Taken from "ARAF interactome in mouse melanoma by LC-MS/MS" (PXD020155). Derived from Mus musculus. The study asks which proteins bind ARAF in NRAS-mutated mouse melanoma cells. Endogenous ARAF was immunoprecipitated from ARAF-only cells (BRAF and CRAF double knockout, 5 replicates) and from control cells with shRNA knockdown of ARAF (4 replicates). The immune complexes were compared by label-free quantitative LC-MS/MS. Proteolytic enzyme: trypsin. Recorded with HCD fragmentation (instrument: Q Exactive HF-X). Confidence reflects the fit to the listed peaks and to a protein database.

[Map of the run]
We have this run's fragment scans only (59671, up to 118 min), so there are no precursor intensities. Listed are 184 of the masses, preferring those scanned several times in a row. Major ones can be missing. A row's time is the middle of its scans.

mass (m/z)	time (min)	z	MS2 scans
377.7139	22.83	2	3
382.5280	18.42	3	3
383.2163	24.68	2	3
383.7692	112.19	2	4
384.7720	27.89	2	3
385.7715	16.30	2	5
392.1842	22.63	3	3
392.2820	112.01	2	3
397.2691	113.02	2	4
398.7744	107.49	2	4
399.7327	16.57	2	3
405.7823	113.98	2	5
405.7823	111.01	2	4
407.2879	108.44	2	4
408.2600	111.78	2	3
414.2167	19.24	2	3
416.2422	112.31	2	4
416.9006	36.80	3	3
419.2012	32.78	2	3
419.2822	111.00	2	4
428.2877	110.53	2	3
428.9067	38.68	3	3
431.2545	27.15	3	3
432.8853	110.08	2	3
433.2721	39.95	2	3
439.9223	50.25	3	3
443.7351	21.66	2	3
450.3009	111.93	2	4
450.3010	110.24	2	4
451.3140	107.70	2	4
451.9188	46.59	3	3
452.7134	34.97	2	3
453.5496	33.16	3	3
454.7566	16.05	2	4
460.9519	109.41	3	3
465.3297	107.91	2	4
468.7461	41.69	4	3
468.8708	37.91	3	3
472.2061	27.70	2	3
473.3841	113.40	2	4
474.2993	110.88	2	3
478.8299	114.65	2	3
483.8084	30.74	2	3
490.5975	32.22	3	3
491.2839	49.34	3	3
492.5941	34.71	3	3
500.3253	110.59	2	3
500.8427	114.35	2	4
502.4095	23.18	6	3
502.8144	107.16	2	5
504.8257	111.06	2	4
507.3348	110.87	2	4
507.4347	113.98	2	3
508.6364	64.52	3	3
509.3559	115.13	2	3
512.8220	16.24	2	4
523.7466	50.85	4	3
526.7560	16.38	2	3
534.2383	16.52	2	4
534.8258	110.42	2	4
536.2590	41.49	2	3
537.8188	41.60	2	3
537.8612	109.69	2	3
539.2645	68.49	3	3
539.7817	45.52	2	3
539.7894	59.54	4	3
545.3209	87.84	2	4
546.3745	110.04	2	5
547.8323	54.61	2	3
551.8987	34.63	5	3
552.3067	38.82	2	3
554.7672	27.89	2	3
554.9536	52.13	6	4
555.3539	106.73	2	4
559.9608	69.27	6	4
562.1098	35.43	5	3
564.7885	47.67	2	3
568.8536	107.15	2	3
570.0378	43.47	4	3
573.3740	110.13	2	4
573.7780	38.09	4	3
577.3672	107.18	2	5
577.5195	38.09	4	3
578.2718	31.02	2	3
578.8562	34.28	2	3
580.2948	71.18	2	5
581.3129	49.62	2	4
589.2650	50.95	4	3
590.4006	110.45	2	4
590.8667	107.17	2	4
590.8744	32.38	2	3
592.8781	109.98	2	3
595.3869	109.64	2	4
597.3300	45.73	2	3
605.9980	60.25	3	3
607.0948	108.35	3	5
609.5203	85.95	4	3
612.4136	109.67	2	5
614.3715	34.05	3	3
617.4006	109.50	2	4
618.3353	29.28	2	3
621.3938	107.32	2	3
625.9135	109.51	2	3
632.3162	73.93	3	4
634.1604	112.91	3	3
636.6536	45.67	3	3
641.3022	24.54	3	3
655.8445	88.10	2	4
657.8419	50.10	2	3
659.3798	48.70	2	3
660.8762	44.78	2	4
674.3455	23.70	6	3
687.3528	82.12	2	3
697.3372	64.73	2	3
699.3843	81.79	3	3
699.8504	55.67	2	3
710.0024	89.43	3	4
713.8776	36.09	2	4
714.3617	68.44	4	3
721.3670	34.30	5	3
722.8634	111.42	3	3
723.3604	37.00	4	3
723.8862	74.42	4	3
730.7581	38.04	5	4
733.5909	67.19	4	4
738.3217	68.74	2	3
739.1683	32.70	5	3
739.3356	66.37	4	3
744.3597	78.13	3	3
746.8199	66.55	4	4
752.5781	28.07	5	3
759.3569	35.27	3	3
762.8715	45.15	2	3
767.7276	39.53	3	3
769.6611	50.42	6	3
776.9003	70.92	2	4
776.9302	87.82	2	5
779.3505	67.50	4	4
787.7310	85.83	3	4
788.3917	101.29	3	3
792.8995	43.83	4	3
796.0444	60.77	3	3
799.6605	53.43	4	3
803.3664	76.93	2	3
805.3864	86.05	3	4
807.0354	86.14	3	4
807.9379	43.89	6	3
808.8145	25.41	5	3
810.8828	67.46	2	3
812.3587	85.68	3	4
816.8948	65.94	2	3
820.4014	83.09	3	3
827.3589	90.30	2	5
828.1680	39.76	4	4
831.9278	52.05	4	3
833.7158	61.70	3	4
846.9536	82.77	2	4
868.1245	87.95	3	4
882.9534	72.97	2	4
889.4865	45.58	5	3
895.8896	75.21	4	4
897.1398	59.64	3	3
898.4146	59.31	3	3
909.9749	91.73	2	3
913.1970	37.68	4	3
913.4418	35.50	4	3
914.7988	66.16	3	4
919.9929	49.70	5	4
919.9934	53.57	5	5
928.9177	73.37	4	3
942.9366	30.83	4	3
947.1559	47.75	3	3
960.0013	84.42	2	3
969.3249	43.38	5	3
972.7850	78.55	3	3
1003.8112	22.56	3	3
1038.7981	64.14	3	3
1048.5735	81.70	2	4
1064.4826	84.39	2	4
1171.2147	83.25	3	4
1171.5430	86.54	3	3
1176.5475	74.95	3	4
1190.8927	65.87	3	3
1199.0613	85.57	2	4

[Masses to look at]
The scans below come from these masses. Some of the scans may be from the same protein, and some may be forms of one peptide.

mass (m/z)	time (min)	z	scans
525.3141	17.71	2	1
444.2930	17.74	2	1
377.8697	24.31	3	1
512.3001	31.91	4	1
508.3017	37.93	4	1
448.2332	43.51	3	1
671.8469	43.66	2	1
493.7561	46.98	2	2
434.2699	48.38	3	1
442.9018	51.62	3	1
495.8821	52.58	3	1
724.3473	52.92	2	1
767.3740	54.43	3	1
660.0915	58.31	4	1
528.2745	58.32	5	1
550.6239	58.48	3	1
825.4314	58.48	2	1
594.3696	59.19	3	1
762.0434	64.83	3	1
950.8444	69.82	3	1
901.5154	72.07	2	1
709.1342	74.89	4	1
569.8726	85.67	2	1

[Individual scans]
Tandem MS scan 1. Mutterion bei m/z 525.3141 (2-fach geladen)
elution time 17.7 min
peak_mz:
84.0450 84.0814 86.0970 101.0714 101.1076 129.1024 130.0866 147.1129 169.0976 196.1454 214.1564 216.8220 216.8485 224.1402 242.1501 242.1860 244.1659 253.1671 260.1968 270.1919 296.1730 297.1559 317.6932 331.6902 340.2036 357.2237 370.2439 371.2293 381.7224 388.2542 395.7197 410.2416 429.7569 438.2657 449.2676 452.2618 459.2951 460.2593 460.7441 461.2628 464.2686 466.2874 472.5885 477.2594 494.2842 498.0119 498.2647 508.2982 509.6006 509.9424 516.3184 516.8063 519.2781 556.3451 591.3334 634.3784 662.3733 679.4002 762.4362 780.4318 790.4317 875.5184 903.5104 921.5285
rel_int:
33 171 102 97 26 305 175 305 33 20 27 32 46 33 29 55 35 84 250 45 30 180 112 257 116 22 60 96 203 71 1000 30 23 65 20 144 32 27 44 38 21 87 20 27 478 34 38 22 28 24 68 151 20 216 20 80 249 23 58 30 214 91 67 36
Sequence: LRSHPAQLK
Confidence: 99%
Ions assigned: 395.72 = b7^2 | 494.28 = b4 | 129.10 = y1-H2O | 147.11 = y1 | 331.69 = b6^2 | 260.20 = y2 | 662.37 = b6 | 556.35 = y5 | 790.43 = b7 | 297.16 = int(PAQ) | 130.09 = y1-NH3 | 84.08 = imm K-NH3 | 516.81 = prec-NH3^2 | 452.26 = b8^2 | 86.10 = imm L/I | 101.07 = imm Q | 371.23 = y3-NH3 | 875.52 = a8 | 466.29 = a4 | 253.17 = b2-NH3 | 634.38 = a6 | 388.25 = y3 | 903.51 = b8 | 370.24 = y3-H2O | 762.44 = a7 | 242.19 = y2-H2O | 270.19 = b2 | 169.10 = int(PA) | 84.05 = imm Q-NH3 | 459.30 = y4 | 296.17 = b5^2 | 780.43 = y7 | 410.24 = int(PAQL) | 242.15 = int(QL) | 460.26 = y8-NH3^2 | 214.16 = int(QL-CO) | 477.26 = b4-NH3 | 101.11 = imm K | 357.22 = b3 | 591.33 = b5

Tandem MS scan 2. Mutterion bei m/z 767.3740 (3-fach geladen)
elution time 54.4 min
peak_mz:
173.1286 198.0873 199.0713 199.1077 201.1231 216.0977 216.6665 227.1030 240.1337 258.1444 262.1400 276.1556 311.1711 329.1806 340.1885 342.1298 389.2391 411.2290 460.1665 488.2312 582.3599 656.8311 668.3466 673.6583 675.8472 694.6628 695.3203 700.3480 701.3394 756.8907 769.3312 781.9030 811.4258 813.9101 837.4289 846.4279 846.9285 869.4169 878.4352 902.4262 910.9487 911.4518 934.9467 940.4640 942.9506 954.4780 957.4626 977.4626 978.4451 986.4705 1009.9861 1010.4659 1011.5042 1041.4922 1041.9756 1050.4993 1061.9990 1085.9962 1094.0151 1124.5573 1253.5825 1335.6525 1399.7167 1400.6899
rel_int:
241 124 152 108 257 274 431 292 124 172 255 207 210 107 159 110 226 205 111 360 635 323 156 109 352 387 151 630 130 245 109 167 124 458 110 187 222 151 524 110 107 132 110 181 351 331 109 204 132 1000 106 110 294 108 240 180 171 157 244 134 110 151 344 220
Sequence: LSQSEENISGM(+15.99)TSFREVLEK
Confidence: 99%
Ions assigned: 986.47 = y17^2 | 700.35 = y12^2 | 878.44 = y15^2 | 813.91 = y14^2 | 942.95 = y16^2 | 656.83 = y11^2 | 216.10 = int(SQ) | 201.12 = b2 | 756.89 = y13^2 | 1094.02 = y19^2 | 173.13 = a2 | 389.24 = y3 | 846.93 = y15-CH4SO^2+i | 311.17 = b3-H2O | 276.16 = y2 | 977.46 = y17-H2O^2 | 846.43 = y15-CH4SO^2 | 1050.50 = y18^2 | 258.14 = y2-H2O | 668.35 = y12-CH4SO^2 | 911.45 = y16-CH4SO^2+i | 198.09 = int(SQ-H2O) | 460.17 = int(SEEN) | 1041.49 = y18-H2O^2 | 910.95 = y16-CH4SO^2 | 329.18 = b3

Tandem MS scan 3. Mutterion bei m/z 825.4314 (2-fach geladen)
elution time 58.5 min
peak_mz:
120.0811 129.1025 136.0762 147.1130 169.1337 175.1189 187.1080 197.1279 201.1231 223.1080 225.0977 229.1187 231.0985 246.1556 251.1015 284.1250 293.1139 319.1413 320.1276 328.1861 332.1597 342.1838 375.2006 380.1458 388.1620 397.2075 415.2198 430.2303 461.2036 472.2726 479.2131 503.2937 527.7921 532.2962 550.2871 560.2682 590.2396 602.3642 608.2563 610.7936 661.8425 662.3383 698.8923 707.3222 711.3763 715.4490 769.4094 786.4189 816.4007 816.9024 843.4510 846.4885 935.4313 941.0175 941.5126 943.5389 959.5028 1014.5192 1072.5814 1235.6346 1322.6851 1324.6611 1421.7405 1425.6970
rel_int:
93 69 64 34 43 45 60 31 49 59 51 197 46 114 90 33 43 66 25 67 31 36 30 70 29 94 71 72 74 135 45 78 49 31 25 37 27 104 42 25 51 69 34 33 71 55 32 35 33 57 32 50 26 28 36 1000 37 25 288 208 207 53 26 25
Sequence: LDVSYEPMIVKEAR
Confidence: 99%
Ions assigned: 943.54 = y8 | 1072.58 = y9 | 1235.63 = y10 | 1322.69 = y11 | 229.12 = b2 | 472.27 = y8^2 | 246.16 = y2 | 602.36 = y5 | 397.21 = b4-H2O | 251.10 = int(SY) | 503.29 = y4 | 415.22 = b4 | 711.38 = y12^2 | 380.15 = int(SYE) | 662.34 = y11^2+i | 328.19 = b3 | 136.08 = imm Y | 187.11 = int(VS) | 223.11 = int(SY-CO) | 715.45 = y6 | 661.84 = y11^2 | 846.49 = y7 | 201.12 = a2 | 527.79 = y9-H2O^2 | 479.21 = int(VSYE) | 175.12 = y1 | 293.11 = int(YE) | 560.27 = b5-H2O | 342.18 = int(PMI) | 707.32 = b6 | 375.20 = y3 | 1421.74 = y12

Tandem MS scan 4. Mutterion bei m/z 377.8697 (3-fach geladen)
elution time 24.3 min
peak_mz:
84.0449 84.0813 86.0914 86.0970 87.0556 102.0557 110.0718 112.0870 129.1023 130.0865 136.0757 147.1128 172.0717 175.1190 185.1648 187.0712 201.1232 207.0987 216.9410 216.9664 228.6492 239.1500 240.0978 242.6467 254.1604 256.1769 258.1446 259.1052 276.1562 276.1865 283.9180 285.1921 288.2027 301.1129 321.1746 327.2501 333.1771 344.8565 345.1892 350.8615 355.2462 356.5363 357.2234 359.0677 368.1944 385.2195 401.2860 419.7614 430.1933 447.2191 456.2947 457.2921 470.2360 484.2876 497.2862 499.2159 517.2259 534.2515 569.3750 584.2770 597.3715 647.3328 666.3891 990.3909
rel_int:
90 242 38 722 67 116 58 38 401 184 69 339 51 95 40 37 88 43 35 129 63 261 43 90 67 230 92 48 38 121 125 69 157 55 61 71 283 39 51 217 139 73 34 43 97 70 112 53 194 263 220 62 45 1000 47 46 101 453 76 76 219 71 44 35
Sequence: RPSENM(+15.99)LIR
Confidence: 90%
Ions assigned: 86.10 = imm L/I | 288.20 = y2 | 102.06 = imm E | 401.29 = y3 | 175.12 = y1 | 84.04 = imm E-H2O | 584.28 = b5 | 356.54 = prec-CH4SO^3 | 254.16 = b2 | 87.06 = imm N | 470.24 = b4 | 112.09 = imm R-NH3

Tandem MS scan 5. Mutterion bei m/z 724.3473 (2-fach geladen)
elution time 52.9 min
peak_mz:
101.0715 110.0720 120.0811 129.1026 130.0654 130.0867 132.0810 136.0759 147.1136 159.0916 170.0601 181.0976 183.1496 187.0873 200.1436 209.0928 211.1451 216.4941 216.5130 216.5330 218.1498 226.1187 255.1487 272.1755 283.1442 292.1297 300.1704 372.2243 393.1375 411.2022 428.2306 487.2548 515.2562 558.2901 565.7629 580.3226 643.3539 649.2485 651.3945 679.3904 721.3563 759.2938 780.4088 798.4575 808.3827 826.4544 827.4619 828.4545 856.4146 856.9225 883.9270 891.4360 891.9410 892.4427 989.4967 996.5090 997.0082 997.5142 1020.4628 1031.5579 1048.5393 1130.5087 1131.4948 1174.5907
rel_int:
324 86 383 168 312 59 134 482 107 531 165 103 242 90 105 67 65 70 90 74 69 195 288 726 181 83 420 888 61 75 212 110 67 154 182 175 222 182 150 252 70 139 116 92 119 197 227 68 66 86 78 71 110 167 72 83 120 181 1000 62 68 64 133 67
Sequence: WLQPDSYADPQK
Confidence: 99%
Ions assigned: 1020.46 = y9 | 372.22 = y3 | 272.18 = a2 | 159.09 = imm W | 136.08 = imm Y | 300.17 = b2 | 101.07 = imm Q | 428.23 = b3 | 226.12 = int(QP) | 649.25 = int(PDSYAD) | 565.76 = y10-H2O^2 | 129.10 = y1-H2O | 558.29 = y5 | 1131.49 = y10-NH3 | 808.38 = y7 | 487.25 = y4 | 147.11 = y1 | 411.20 = b3-NH3 | 721.36 = y6 | 1130.51 = y10-H2O | 130.09 = y1-NH3

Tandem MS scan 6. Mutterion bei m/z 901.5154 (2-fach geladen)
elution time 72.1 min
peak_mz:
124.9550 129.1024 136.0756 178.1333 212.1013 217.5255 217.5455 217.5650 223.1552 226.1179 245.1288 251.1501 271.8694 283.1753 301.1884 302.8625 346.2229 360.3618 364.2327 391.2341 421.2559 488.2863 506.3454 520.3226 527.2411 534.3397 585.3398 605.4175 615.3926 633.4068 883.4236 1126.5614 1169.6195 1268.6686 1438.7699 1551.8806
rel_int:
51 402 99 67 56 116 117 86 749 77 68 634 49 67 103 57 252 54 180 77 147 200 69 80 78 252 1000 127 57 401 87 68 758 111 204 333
Sequence: HIIGLVPASISEPPPFK
Confidence: 99%
Ions assigned: 585.34 = y5 | 1169.62 = y11 | 223.16 = a2 | 251.15 = b2 | 129.10 = y1-H2O | 633.41 = b6 | 1551.88 = y15 | 346.22 = b3-H2O | 534.34 = b5 | 488.29 = y4 | 364.23 = b3 | 421.26 = b4 | 605.42 = a6 | 391.23 = y3 | 506.35 = a5 | 245.13 = int(PF) | 615.39 = b6-H2O

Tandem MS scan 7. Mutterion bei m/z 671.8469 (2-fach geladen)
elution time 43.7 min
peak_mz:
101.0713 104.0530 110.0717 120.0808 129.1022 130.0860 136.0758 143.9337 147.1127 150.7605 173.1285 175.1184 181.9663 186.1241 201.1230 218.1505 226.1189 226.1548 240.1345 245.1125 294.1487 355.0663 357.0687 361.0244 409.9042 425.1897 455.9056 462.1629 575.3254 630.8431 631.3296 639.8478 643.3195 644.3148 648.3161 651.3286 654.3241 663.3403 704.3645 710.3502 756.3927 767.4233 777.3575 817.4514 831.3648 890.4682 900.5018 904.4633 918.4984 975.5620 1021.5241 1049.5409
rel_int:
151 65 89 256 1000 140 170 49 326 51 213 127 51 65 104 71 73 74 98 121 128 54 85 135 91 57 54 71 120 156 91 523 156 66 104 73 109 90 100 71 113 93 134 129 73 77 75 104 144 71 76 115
Sequence: EARYIAITMM(+15.99)K
Confidence: 98%
Ions assigned: 129.10 = y1-H2O | 639.85 = prec-CH4SO^2 | 147.11 = y1 | 136.08 = imm Y | 918.50 = b8 | 130.09 = y1-NH3 | 817.45 = b7 | 294.15 = y2 | 1049.54 = b9 | 704.36 = b6 | 663.34 = prec-NH3^2 | 900.50 = b8-H2O | 710.35 = y6 | 104.05 = imm M | 425.19 = y3

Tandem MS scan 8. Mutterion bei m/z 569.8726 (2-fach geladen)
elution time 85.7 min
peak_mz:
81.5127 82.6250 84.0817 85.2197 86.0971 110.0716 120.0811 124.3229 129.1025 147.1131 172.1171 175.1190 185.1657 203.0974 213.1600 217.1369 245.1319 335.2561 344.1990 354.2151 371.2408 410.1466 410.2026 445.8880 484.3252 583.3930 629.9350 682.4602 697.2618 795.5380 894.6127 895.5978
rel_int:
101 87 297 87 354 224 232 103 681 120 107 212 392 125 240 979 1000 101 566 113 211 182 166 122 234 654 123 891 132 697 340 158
Sequence: MLVIVVLPVR
Confidence: 99%
Ions assigned: 245.13 = b2 | 217.14 = a2 | 682.46 = y6 | 795.54 = y7 | 583.39 = y5 | 344.20 = b3 | 185.17 = int(LV-CO) | 86.10 = imm L/I | 894.61 = y8 | 213.16 = int(LV) | 484.33 = y4 | 175.12 = y1 | 371.24 = y3 | 354.22 = y3-NH3

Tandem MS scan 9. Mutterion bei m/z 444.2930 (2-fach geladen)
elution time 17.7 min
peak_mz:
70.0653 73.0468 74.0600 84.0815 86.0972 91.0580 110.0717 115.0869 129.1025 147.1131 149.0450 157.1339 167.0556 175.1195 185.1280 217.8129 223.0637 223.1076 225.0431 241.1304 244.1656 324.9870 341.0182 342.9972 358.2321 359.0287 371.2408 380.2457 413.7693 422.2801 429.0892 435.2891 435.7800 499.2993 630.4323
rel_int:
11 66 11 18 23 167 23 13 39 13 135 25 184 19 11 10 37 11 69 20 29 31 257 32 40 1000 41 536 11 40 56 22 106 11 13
Sequence: TRTLLRK
Confidence: 85%
Alternative assignments: another sequence or form (15%)
Ions assigned: 435.78 = prec-NH3^2 | 371.24 = b6^2 | 129.10 = y1-H2O | 86.10 = imm L/I | 435.29 = prec-H2O^2 | 241.13 = b2-NH3 | 84.08 = imm K-NH3 | 147.11 = y1 | 630.43 = y5 | 74.06 = a1

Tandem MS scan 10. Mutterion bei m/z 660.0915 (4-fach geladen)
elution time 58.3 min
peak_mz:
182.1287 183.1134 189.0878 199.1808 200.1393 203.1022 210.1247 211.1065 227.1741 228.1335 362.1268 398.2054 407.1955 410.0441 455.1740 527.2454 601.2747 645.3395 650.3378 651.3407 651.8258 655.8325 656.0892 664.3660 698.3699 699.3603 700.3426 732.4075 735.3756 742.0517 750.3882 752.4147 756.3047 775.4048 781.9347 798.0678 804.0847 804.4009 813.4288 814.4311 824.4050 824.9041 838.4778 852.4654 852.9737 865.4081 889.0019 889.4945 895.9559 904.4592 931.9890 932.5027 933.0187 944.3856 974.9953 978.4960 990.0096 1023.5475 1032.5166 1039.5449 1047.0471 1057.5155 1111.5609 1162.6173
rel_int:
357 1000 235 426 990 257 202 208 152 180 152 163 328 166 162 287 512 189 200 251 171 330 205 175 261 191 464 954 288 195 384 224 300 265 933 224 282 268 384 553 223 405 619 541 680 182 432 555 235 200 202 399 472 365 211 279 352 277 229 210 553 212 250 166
Sequence: QVSTENDSTLVHRFPLLVGHMEK
Confidence: 99%
Ions assigned: 200.14 = a2 | 732.41 = y12^2 | 781.93 = y13^2 | 838.48 = y14^2 | 1047.05 = y18^2 | 601.27 = y5 | 700.34 = y6 | 889.00 = y15^2 | 199.18 = int(LL-CO) | 932.50 = y16^2 | 813.43 = y7 | 944.39 = b9-H2O | 655.83 = prec-NH3^4 | 407.20 = y3 | 756.30 = b7-H2O | 527.25 = b5-H2O | 804.08 = y21^3 | 698.37 = y18^3 | 1111.56 = y19^2 | 189.09 = int(ST) | 211.11 = b2-NH3 | 656.09 = prec-NH3^4+i | 210.12 = b2-H2O | 904.46 = b16-NH3^2 | 228.13 = b2 | 398.21 = b4-H2O | 455.17 = int(GHME) | 227.17 = int(LL)

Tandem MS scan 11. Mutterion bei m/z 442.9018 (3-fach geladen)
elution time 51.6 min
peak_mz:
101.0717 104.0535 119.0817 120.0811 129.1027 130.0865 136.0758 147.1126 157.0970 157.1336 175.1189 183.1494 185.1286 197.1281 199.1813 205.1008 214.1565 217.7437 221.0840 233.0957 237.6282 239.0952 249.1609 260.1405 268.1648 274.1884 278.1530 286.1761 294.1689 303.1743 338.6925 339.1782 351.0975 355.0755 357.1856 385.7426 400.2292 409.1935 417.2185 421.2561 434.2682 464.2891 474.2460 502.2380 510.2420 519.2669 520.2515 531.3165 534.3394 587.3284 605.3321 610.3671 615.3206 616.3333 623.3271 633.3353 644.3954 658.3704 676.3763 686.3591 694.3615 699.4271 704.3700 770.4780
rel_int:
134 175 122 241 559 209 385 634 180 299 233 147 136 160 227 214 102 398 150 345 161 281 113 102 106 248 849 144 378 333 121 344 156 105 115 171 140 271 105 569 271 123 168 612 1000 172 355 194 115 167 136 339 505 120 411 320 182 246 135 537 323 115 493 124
Compared with scan 7, the neutral mass is about 16.00 Da lighter. The peaks in common include that scan's b6 and y1. Shifted by that mass: that scan's y2 to 278.15, y3 to 409.19, y6 to 694.36.
Sequence: EARYIAITMMK
Confidence: 99%
Ions assigned: 510.24 = y4 | 278.15 = y2 | 147.11 = y1 | 502.24 = b4-H2O | 129.10 = y1-H2O | 686.36 = b6-H2O | 615.32 = b5-H2O | 704.37 = b6 | 623.33 = y5 | 136.08 = imm Y | 520.25 = b4 | 233.10 = int(TM) | 339.18 = b3-H2O | 694.36 = y6 | 633.34 = b5 | 157.13 = int(IA-CO) | 409.19 = y3 | 205.10 = y3^2 | 130.09 = y1-NH3 | 104.05 = imm M | 286.18 = int(AIT) | 400.23 = b7-H2O^2 | 185.13 = int(IA) | 676.38 = a6 | 357.19 = b3 | 268.16 = int(AIT-H2O) | 417.22 = int(AITM) | 260.14 = y2-H2O

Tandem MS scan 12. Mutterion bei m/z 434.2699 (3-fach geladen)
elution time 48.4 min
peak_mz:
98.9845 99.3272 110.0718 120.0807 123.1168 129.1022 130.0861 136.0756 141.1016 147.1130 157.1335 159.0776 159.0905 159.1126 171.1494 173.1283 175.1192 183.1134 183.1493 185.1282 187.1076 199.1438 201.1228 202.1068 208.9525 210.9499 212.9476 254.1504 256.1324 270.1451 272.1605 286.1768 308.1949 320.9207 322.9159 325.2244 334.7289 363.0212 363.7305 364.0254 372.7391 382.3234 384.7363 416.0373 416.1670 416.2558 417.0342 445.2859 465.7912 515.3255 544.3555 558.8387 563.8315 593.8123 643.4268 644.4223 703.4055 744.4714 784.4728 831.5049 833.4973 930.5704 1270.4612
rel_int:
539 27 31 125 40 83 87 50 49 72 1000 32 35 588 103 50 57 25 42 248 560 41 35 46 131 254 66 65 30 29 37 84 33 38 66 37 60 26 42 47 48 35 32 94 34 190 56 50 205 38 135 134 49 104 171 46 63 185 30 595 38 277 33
Sequence: ALSVVSTVVRAAK
Confidence: 99%
Ions assigned: 157.13 = a2 | 831.50 = y8 | 159.11 = int(SV-CO) | 187.11 = int(SV) | 930.57 = y9 | 185.13 = b2 | 465.79 = y9^2 | 416.26 = y8^2 | 744.47 = y7 | 643.43 = y6 | 544.36 = y5 | 558.84 = y11^2 | 171.15 = int(VV-CO) | 130.09 = y1-NH3 | 286.18 = int(SVV) | 129.10 = y1-H2O | 147.11 = y1 | 254.15 = b3-H2O | 445.29 = y4 | 372.74 = y7^2 | 363.73 = y7-H2O^2 | 199.14 = int(VV) | 515.33 = y10^2 | 272.16 = b3 | 201.12 = y2-NH3

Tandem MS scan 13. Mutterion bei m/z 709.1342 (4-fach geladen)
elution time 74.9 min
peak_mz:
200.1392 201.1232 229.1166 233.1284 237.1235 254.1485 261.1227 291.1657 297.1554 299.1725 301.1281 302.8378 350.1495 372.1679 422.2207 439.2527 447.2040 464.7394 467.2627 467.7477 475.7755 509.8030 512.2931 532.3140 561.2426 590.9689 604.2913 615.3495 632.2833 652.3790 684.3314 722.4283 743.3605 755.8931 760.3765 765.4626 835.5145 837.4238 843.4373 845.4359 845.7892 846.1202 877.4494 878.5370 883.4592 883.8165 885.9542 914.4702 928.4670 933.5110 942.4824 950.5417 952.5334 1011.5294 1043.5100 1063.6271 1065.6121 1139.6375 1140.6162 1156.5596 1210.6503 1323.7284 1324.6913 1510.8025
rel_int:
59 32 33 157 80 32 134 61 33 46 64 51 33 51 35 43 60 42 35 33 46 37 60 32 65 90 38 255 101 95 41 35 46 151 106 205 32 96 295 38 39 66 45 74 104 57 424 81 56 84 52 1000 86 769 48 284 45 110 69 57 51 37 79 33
Sequence: GQLGRPILDIPYWNAKPAPMPNIGSK
Confidence: 99%
Ions assigned: 950.54 = b9 | 1011.53 = y10 | 885.95 = y16^2 | 843.44 = y8 | 1063.63 = b10 | 615.35 = y6 | 233.13 = int(PY-CO) | 755.89 = y14^2 | 261.12 = int(PY) | 1139.64 = y11 | 760.38 = int(PYWNAK) | 632.28 = int(PYWNA) | 837.42 = y15^2 | 590.97 = y16^3 | 933.51 = b9-NH3 | 914.47 = y9 | 1324.69 = y13 | 846.12 = y23^3+i | 561.24 = int(PYWN) | 301.13 = int(WN) | 291.17 = y3 | 512.29 = b5 | 447.20 = int(PYW) | 200.14 = int(AK) | 942.48 = y17^2 | 1210.65 = y12 | 372.17 = int(WNA) | 299.17 = b3 | 475.78 = b9^2 | 877.45 = y16-NH3^2 | 439.25 = int(PILD) | 845.79 = y23^3 | 1323.73 = b12 | 467.26 = b9-NH3^2 | 422.22 = y8^2 | 722.43 = b7 | 229.12 = int(LD) | 350.15 = int(YW) | 1510.80 = y14 | 532.31 = b10^2 | 835.51 = b8 | 201.12 = int(LD-CO)

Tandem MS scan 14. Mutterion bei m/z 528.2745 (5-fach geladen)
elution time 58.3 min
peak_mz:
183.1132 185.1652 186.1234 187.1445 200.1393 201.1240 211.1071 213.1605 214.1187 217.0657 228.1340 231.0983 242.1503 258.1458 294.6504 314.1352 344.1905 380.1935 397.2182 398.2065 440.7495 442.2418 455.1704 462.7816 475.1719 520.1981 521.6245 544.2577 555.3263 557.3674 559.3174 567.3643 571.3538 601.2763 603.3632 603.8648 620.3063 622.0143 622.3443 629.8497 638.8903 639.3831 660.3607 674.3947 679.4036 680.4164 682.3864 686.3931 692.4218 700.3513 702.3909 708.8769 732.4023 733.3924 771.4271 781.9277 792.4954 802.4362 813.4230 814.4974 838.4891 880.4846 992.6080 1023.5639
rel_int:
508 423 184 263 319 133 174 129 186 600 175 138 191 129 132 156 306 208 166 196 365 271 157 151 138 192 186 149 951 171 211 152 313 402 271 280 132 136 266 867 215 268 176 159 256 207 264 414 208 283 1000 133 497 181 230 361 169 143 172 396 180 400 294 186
The same neutral mass as scan 10, at another charge and at about the same time. The peaks in common include scan 10's b2, y5, y6, y7, y12^2, y13^2 and y14^2.
Sequence: QVSTENDSTLVHRFPLLVGHMEK
Confidence: 99%
Ions assigned: 732.40 = y12^2 | 601.28 = y5 | 880.48 = y15-NH3^2 | 781.93 = y13^2 | 200.14 = a2 | 700.35 = y6 | 622.34 = y16^3+i | 559.32 = y14^3 | 398.21 = b4-H2O | 521.62 = y13^3 | 1023.56 = y9 | 838.49 = y14^2 | 660.36 = y17^3 | 228.13 = b2 | 211.11 = b2-NH3 | 813.42 = y7 | 455.17 = int(GHME) | 544.26 = y4 | 622.01 = y16^3 | 258.15 = y2-H2O
Another precursor seems to contribute: ARVDLFPTDIGLHK (3+), giving 442.24 = b4 | 555.33 = b5 | 567.36 = y5 | 682.39 = y6 | 702.39 = b6

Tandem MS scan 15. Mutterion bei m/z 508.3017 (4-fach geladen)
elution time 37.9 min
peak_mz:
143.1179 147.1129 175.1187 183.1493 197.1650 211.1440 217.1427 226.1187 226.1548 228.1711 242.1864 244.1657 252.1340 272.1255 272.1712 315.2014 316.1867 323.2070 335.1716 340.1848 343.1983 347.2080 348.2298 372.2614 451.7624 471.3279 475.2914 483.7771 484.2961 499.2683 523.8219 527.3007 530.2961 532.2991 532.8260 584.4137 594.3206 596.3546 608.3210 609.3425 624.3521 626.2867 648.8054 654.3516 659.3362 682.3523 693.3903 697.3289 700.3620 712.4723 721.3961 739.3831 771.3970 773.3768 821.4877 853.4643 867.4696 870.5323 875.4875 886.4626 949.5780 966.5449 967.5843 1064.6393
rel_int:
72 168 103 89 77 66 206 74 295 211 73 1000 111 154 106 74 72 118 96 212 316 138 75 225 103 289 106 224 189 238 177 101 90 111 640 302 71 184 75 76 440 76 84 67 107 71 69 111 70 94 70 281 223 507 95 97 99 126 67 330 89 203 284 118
Sequence: VKDPPKGMIPPGTQLVKPK
Confidence: 99%
Ions assigned: 244.17 = y2 | 532.83 = y10^2 | 624.35 = int(PPKGMI) | 343.20 = b3 | 584.41 = y5 | 226.15 = y2-H2O | 471.33 = y4 | 967.58 = y9 | 372.26 = y3 | 483.78 = b9^2 | 228.17 = b2 | 966.54 = b9 | 484.30 = y9^2 | 596.35 = b17^3 | 523.82 = y10-H2O^2 | 147.11 = y1 | 870.53 = y8 | 1064.64 = y10 | 323.21 = y9^3 | 252.13 = int(PPG) | 532.30 = b10^2 | 475.29 = y9-H2O^2 | 527.30 = int(PKGMI) | 853.46 = b8 | 712.47 = y6 | 949.58 = y9-H2O | 609.34 = b12^2 | 348.23 = y6-NH3^2 | 315.20 = a3 | 594.32 = int(PPGTQL) | 211.14 = b2-NH3
Another precursor seems to contribute: KLNESQAPK (2+), giving 242.19 = b2 | 530.30 = y5 | 659.34 = y6 | 700.36 = b6 | 771.40 = b7 | 773.38 = y7 | 886.46 = y8

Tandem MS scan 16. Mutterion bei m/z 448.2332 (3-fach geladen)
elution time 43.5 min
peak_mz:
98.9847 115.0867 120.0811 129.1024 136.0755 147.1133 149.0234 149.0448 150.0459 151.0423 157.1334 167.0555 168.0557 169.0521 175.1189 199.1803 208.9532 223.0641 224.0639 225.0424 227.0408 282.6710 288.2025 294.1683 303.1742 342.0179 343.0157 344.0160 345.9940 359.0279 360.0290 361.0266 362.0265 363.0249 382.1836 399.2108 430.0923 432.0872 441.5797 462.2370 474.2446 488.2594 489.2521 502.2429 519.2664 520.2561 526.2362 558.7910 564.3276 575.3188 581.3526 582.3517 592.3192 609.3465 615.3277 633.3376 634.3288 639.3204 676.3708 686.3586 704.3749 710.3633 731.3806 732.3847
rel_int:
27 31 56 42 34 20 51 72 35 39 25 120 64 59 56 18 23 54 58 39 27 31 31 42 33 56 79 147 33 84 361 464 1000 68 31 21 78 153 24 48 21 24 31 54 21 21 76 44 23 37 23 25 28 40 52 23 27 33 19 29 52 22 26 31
Sequence: EARYIAITM(+15.99)MK
Confidence: 45%
Alternative assignments: EARYIAITMM(+15.99)K (45%)
These differ only in where the modification sits.
Ions assigned, assuming the first: 526.24 = y4 | 502.24 = b4-H2O | 615.33 = b5-H2O | 704.37 = b6 | 462.24 = y4-CH4SO | 129.10 = y1-H2O | 136.08 = imm Y | 639.32 = y5 | 686.36 = b6-H2O | 633.34 = b5 | 710.36 = y6 | 520.26 = b4 | 147.11 = y1

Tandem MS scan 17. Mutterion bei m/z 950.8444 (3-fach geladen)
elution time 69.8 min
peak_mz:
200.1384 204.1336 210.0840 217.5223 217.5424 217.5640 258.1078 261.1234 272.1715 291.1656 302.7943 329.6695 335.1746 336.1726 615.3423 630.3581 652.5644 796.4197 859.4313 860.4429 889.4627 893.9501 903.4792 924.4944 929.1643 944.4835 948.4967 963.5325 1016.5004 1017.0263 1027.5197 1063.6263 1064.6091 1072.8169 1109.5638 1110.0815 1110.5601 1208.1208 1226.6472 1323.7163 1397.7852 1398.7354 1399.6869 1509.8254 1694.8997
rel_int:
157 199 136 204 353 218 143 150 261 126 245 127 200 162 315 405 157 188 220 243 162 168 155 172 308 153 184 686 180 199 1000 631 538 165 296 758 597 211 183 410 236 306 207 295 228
Sequence: GQLGRPILDIPYWNAKPAPM(+15.99)PNIGSK picked at isotope +1
Confidence: 80%
Alternative assignments: GQLGRPILDIPYWNAKPAP(+15.99)MPNIGSK picked at isotope +1 (5%)
These differ only in where the modification sits.
Ions assigned, assuming the first: 1027.52 = y10 | 1063.63 = b10 | 1323.72 = b12 | 615.34 = y6 | 1109.56 = b20-NH3^2 | 1509.83 = b13 | 1694.90 = b15 | 859.43 = y8 | 1226.65 = y12 | 893.95 = y16^2 | 903.48 = b16-NH3^2 | 291.17 = y3

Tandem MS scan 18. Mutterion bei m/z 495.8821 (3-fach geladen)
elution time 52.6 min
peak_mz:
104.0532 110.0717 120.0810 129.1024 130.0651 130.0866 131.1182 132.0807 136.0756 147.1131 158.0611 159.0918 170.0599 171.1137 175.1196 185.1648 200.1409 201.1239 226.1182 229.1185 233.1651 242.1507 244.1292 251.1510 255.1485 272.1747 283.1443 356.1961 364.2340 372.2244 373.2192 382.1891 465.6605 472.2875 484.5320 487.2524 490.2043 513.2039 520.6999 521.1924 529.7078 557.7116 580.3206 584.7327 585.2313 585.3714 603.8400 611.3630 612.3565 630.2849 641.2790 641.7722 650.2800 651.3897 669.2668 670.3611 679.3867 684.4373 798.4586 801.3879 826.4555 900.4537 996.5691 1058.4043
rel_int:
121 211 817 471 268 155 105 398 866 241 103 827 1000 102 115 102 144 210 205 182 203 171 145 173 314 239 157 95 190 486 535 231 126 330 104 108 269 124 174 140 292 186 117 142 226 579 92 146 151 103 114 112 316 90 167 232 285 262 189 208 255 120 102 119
Sequence: WLQPDSYADPQK with a calcium ion in place of two protons (+37.947 Da); the site is not settled
Confidence: 40%
Alternative assignments: another sequence or form (60%)
Ions assigned: 136.08 = imm Y | 159.09 = imm W | 372.22 = y3 | 129.10 = y1-H2O | 650.28 = y11^2 | 529.71 = y9^2 | 490.20 = prec-NH3^3 | 147.11 = y1 | 272.17 = a2 | 585.23 = y10-NH3^2 | 520.70 = y9-H2O^2 | 130.09 = y1-NH3 | 244.13 = y4^2 | 584.73 = y10-H2O^2 | 521.19 = y9-NH3^2 | 1058.40 = y9 | 641.28 = y11-H2O^2 | 641.77 = y11-NH3^2 | 487.25 = y4

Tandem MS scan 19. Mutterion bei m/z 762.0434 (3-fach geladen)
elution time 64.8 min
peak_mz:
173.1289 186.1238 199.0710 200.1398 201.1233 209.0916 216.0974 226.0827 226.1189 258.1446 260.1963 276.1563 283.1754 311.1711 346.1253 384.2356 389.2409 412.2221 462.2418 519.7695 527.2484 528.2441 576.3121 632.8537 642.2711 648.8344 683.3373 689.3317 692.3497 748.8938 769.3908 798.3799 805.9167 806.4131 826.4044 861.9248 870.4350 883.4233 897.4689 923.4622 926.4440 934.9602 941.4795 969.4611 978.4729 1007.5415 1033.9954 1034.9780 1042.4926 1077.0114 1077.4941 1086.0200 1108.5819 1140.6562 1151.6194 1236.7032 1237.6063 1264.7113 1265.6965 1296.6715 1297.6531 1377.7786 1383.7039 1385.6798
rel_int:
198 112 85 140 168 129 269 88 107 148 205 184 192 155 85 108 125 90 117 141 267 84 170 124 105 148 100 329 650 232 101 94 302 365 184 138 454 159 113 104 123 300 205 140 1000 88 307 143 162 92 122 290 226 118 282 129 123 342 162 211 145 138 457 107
Relative to scan 2, the neutral mass is about 15.99 Da lighter. Shared peaks include scan 2's b2, y2 and y3. Moved by the same mass, divided by the ion's charge: that scan's y11^2 to 648.83, y12^2 to 692.35, y13^2 to 748.89, y14^2 to 805.92, y15^2 to 870.44.
Sequence: LSQSEENISGMTSFREVLEK
Confidence: 99%
Ions assigned: 978.47 = y17^2 | 692.35 = y12^2 | 1383.70 = y12 | 870.44 = y15^2 | 806.41 = y14^2+i | 1034.00 = y18-NH3^2 | 805.92 = y14^2 | 934.96 = y16^2 | 1086.02 = y19^2 | 216.10 = int(SQ) | 527.25 = b5-H2O | 748.89 = y13^2 | 1296.67 = y11 | 173.13 = a2 | 276.16 = y2 | 201.12 = b2 | 1042.49 = y18^2 | 883.42 = b8-H2O | 311.17 = b3-H2O | 648.83 = y11^2 | 258.14 = y2-H2O | 969.46 = y17-H2O^2 | 861.92 = y15-NH3^2 | 389.24 = y3 | 926.44 = y16-NH3^2 | 1077.49 = y19-NH3^2 | 683.34 = y12-H2O^2 | 1077.01 = y19-H2O^2 | 1007.54 = y8 | 346.13 = int(SEE)

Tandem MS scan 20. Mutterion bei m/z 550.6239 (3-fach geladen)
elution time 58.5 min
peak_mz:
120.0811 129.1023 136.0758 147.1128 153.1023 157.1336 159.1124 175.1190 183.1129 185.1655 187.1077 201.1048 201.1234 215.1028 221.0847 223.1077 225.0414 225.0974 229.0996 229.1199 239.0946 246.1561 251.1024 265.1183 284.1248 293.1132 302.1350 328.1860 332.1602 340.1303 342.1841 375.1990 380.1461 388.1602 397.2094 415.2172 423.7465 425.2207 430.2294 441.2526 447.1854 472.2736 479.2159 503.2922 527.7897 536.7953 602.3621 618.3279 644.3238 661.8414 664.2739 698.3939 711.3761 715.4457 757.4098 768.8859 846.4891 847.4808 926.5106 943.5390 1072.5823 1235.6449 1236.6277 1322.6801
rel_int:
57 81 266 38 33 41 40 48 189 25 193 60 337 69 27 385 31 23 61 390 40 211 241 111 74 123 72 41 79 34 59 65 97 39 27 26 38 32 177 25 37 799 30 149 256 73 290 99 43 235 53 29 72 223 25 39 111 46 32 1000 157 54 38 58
Same neutral mass as scan 3, in a different charge state and at about the same time. Recurring here: that scan's y7, y8, y8^2, y9, y10, y11, y11^2 and y12^2.
Sequence: LDVSYEPMIVKEAR
Confidence: 99%
Ions assigned: 943.54 = y8 | 472.27 = y8^2 | 229.12 = b2 | 223.11 = int(SY-CO) | 201.12 = a2 | 602.36 = y5 | 136.08 = imm Y | 527.79 = y9-H2O^2 | 251.10 = int(SY) | 661.84 = y11^2 | 715.45 = y6 | 246.16 = y2 | 187.11 = int(VS) | 1072.58 = y9 | 503.29 = y4 | 293.11 = int(YE) | 265.12 = int(YE-CO) | 846.49 = y7 | 618.33 = y10^2 | 380.15 = int(SYE) | 284.12 = int(DVS-H2O) | 536.80 = y9^2 | 302.14 = int(DVS) | 711.38 = y12^2 | 215.10 = int(DV) | 375.20 = y3 | 229.10 = int(PM) | 201.10 = int(PM-CO) | 342.18 = int(PMI) | 1322.68 = y11 | 1235.64 = y10 | 175.12 = y1 | 328.19 = b3 | 159.11 = int(VS-CO) | 768.89 = y13^2 | 423.75 = y7^2 | 926.51 = y8-NH3 | 479.22 = int(VSYE) | 698.39 = int(PMIVKE) | 397.21 = b4-H2O | 415.22 = b4 | 441.25 = int(PMIV)

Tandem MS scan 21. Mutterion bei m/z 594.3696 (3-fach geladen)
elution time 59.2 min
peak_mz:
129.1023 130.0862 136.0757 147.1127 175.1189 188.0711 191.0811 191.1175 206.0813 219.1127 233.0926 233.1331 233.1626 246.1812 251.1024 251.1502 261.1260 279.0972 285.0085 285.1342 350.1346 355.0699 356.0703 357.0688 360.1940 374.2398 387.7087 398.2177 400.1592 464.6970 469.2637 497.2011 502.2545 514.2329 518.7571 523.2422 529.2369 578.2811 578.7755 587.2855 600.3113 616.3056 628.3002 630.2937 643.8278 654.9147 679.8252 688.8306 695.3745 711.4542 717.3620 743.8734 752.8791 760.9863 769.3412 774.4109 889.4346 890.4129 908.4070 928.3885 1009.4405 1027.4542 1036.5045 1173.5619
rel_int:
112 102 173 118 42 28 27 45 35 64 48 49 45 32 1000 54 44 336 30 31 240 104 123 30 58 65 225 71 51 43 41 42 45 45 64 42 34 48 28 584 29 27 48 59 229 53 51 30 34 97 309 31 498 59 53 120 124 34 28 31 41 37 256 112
Sequence: M(+15.99)LVIVVLPVRNSLRR
Confidence: 90%
Ions assigned: 711.45 = y12^2 | 760.99 = y13^2 | 360.19 = b3 | 654.91 = y11^2 | 233.13 = a2 | 261.13 = b2 | 175.12 = y1
Another precursor seems to contribute: DYAFIHFDERDGAVK (3+), giving 147.11 = y1 | 246.18 = y2 | 279.10 = b2 | 350.13 = b3 | 374.24 = y4 | 497.20 = b4 | 774.41 = y7 | 889.43 = y8 | 1009.44 = b8 | 1036.50 = y9 | 1173.56 = y10

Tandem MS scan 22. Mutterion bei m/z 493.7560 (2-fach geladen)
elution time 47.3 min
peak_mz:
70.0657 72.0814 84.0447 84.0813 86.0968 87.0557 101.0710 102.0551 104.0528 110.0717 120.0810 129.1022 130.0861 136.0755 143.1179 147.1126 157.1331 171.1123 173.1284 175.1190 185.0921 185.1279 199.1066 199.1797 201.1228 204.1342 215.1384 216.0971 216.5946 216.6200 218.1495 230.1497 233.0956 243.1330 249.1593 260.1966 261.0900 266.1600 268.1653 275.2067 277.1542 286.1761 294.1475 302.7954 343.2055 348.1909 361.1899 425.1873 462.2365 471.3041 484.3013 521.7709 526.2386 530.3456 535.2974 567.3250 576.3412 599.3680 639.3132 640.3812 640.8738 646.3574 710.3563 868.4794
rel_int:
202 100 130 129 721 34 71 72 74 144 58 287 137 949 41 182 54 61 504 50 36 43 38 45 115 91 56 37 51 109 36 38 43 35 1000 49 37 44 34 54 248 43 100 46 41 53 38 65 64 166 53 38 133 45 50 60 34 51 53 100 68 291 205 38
Compared with scan 7, this peptide measures about 356.18 Da lighter. The peaks in common include that scan's y1, y2, y3 and y6. Shifted by that mass: that scan's b6 to 348.19 (b3 here).
Sequence: YIAITMM(+15.99)K
Confidence: 95%
Ions assigned: 249.16 = a2 | 136.08 = imm Y | 86.10 = imm L/I | 646.36 = y6-CH4SO | 129.10 = y1-H2O | 277.15 = b2 | 710.36 = y6 | 147.11 = y1 | 130.09 = y1-NH3 | 526.24 = y4 | 84.08 = imm K-NH3 | 294.15 = y2 | 104.05 = imm M | 425.19 = y3 | 462.24 = y4-CH4SO | 215.14 = int(IT) | 157.13 = int(IA-CO) | 348.19 = b3 | 639.31 = y5 | 185.13 = int(IA) | 286.18 = int(AIT) | 233.10 = int(TM) | 230.15 = y2-CH4SO | 361.19 = y3-CH4SO | 268.17 = int(AIT-H2O)

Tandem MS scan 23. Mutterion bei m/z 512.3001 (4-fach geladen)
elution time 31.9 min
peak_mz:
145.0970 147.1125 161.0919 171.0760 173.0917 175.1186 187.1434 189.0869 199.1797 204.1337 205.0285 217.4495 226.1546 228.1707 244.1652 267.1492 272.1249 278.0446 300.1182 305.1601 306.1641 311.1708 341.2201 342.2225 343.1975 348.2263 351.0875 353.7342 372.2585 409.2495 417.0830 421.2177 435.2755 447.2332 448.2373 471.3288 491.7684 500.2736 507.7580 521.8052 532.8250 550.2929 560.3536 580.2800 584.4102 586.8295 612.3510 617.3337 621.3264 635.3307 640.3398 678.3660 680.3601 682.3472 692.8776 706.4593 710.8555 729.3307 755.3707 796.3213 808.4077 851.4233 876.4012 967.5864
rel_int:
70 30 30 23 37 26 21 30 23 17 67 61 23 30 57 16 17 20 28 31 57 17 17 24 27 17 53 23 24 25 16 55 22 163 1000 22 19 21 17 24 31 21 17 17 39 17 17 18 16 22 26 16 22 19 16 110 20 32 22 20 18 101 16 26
Compared with scan 15, the neutral mass is about 15.99 Da heavier. Recurring here: that scan's b3, y1, y2, y3, y4, y5, y9 and y10^2. Shifted by that mass, divided by the ion's charge: scan 15's b9^2 to 491.77, b12^2 to 617.33.
Sequence: VKDPPKGM(+15.99)IPPGTQLVKPK
Confidence: 90%
Ions assigned: 244.17 = y2 | 584.41 = y5 | 532.83 = y10^2 | 228.17 = b2 | 147.11 = y1 | 343.20 = b3 | 967.59 = y9 | 372.26 = y3 | 226.15 = y2-H2O | 471.33 = y4 | 491.77 = b9^2 | 617.33 = b12^2 | 348.23 = y6-NH3^2

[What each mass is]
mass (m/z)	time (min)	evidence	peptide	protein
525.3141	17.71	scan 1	LRSHPAQLK	Mycbp2
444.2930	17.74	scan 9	TRTLLRK	Mycbp2
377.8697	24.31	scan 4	RPSENM(+15.99)LIR	Mycbp2
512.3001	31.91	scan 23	VKDPPKGM(+15.99)IPPGTQLVKPK	Mycbp2
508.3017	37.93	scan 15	VKDPPKGMIPPGTQLVKPK	Mycbp2
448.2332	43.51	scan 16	EARYIAITM(+15.99)MK (site uncertain)	Mycbp2
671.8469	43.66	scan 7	EARYIAITMM(+15.99)K	Mycbp2
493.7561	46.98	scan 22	YIAITMM(+15.99)K	Mycbp2
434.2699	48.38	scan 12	ALSVVSTVVRAAK	Mycbp2
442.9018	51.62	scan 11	EARYIAITMMK	Mycbp2
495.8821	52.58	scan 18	WLQPDSYADPQK, carrying a calcium ion in place of two protons (+37.947 Da) at an undetermined site (only a guess)	Mycbp2, if the peptide is right
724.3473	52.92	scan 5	WLQPDSYADPQK	Mycbp2
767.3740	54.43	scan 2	LSQSEENISGM(+15.99)TSFREVLEK	Mycbp2
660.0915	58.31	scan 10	QVSTENDSTLVHRFPLLVGHMEK	Mycbp2
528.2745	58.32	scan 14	QVSTENDSTLVHRFPLLVGHMEK	Mycbp2
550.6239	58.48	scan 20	LDVSYEPMIVKEAR	Mycbp2
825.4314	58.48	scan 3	LDVSYEPMIVKEAR	Mycbp2
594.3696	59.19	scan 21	M(+15.99)LVIVVLPVRNSLRR	Mycbp2
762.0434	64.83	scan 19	LSQSEENISGMTSFREVLEK	Mycbp2
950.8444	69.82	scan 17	GQLGRPILDIPYWNAKPAPM(+15.99)PNIGSK picked at isotope +1 (site uncertain)	Mycbp2
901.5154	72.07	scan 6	HIIGLVPASISEPPPFK	Mycbp2
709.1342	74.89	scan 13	GQLGRPILDIPYWNAKPAPMPNIGSK	Mycbp2
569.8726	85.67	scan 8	MLVIVVLPVR	Mycbp2

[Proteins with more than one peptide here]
- Scans 1, 2, 3, 4, 5, 6, 7, 8, 9, 10, 11, 12, 13, 14, 15, 16, 17, 19, 20, 21, 22 and 23: 15 peptides of E3 ubiquitin-protein ligase MYCBP2 (Mycbp2, Q7TPH6). These scans cover residues 897-905, 1021-1046, 1085-1101, 1501-1507, 1619-1676, 1906-1918, 2255-2266, 2351-2372, 2391-2399 and 2437-2455 of its 4749 residues. Scan 18 may belong here too.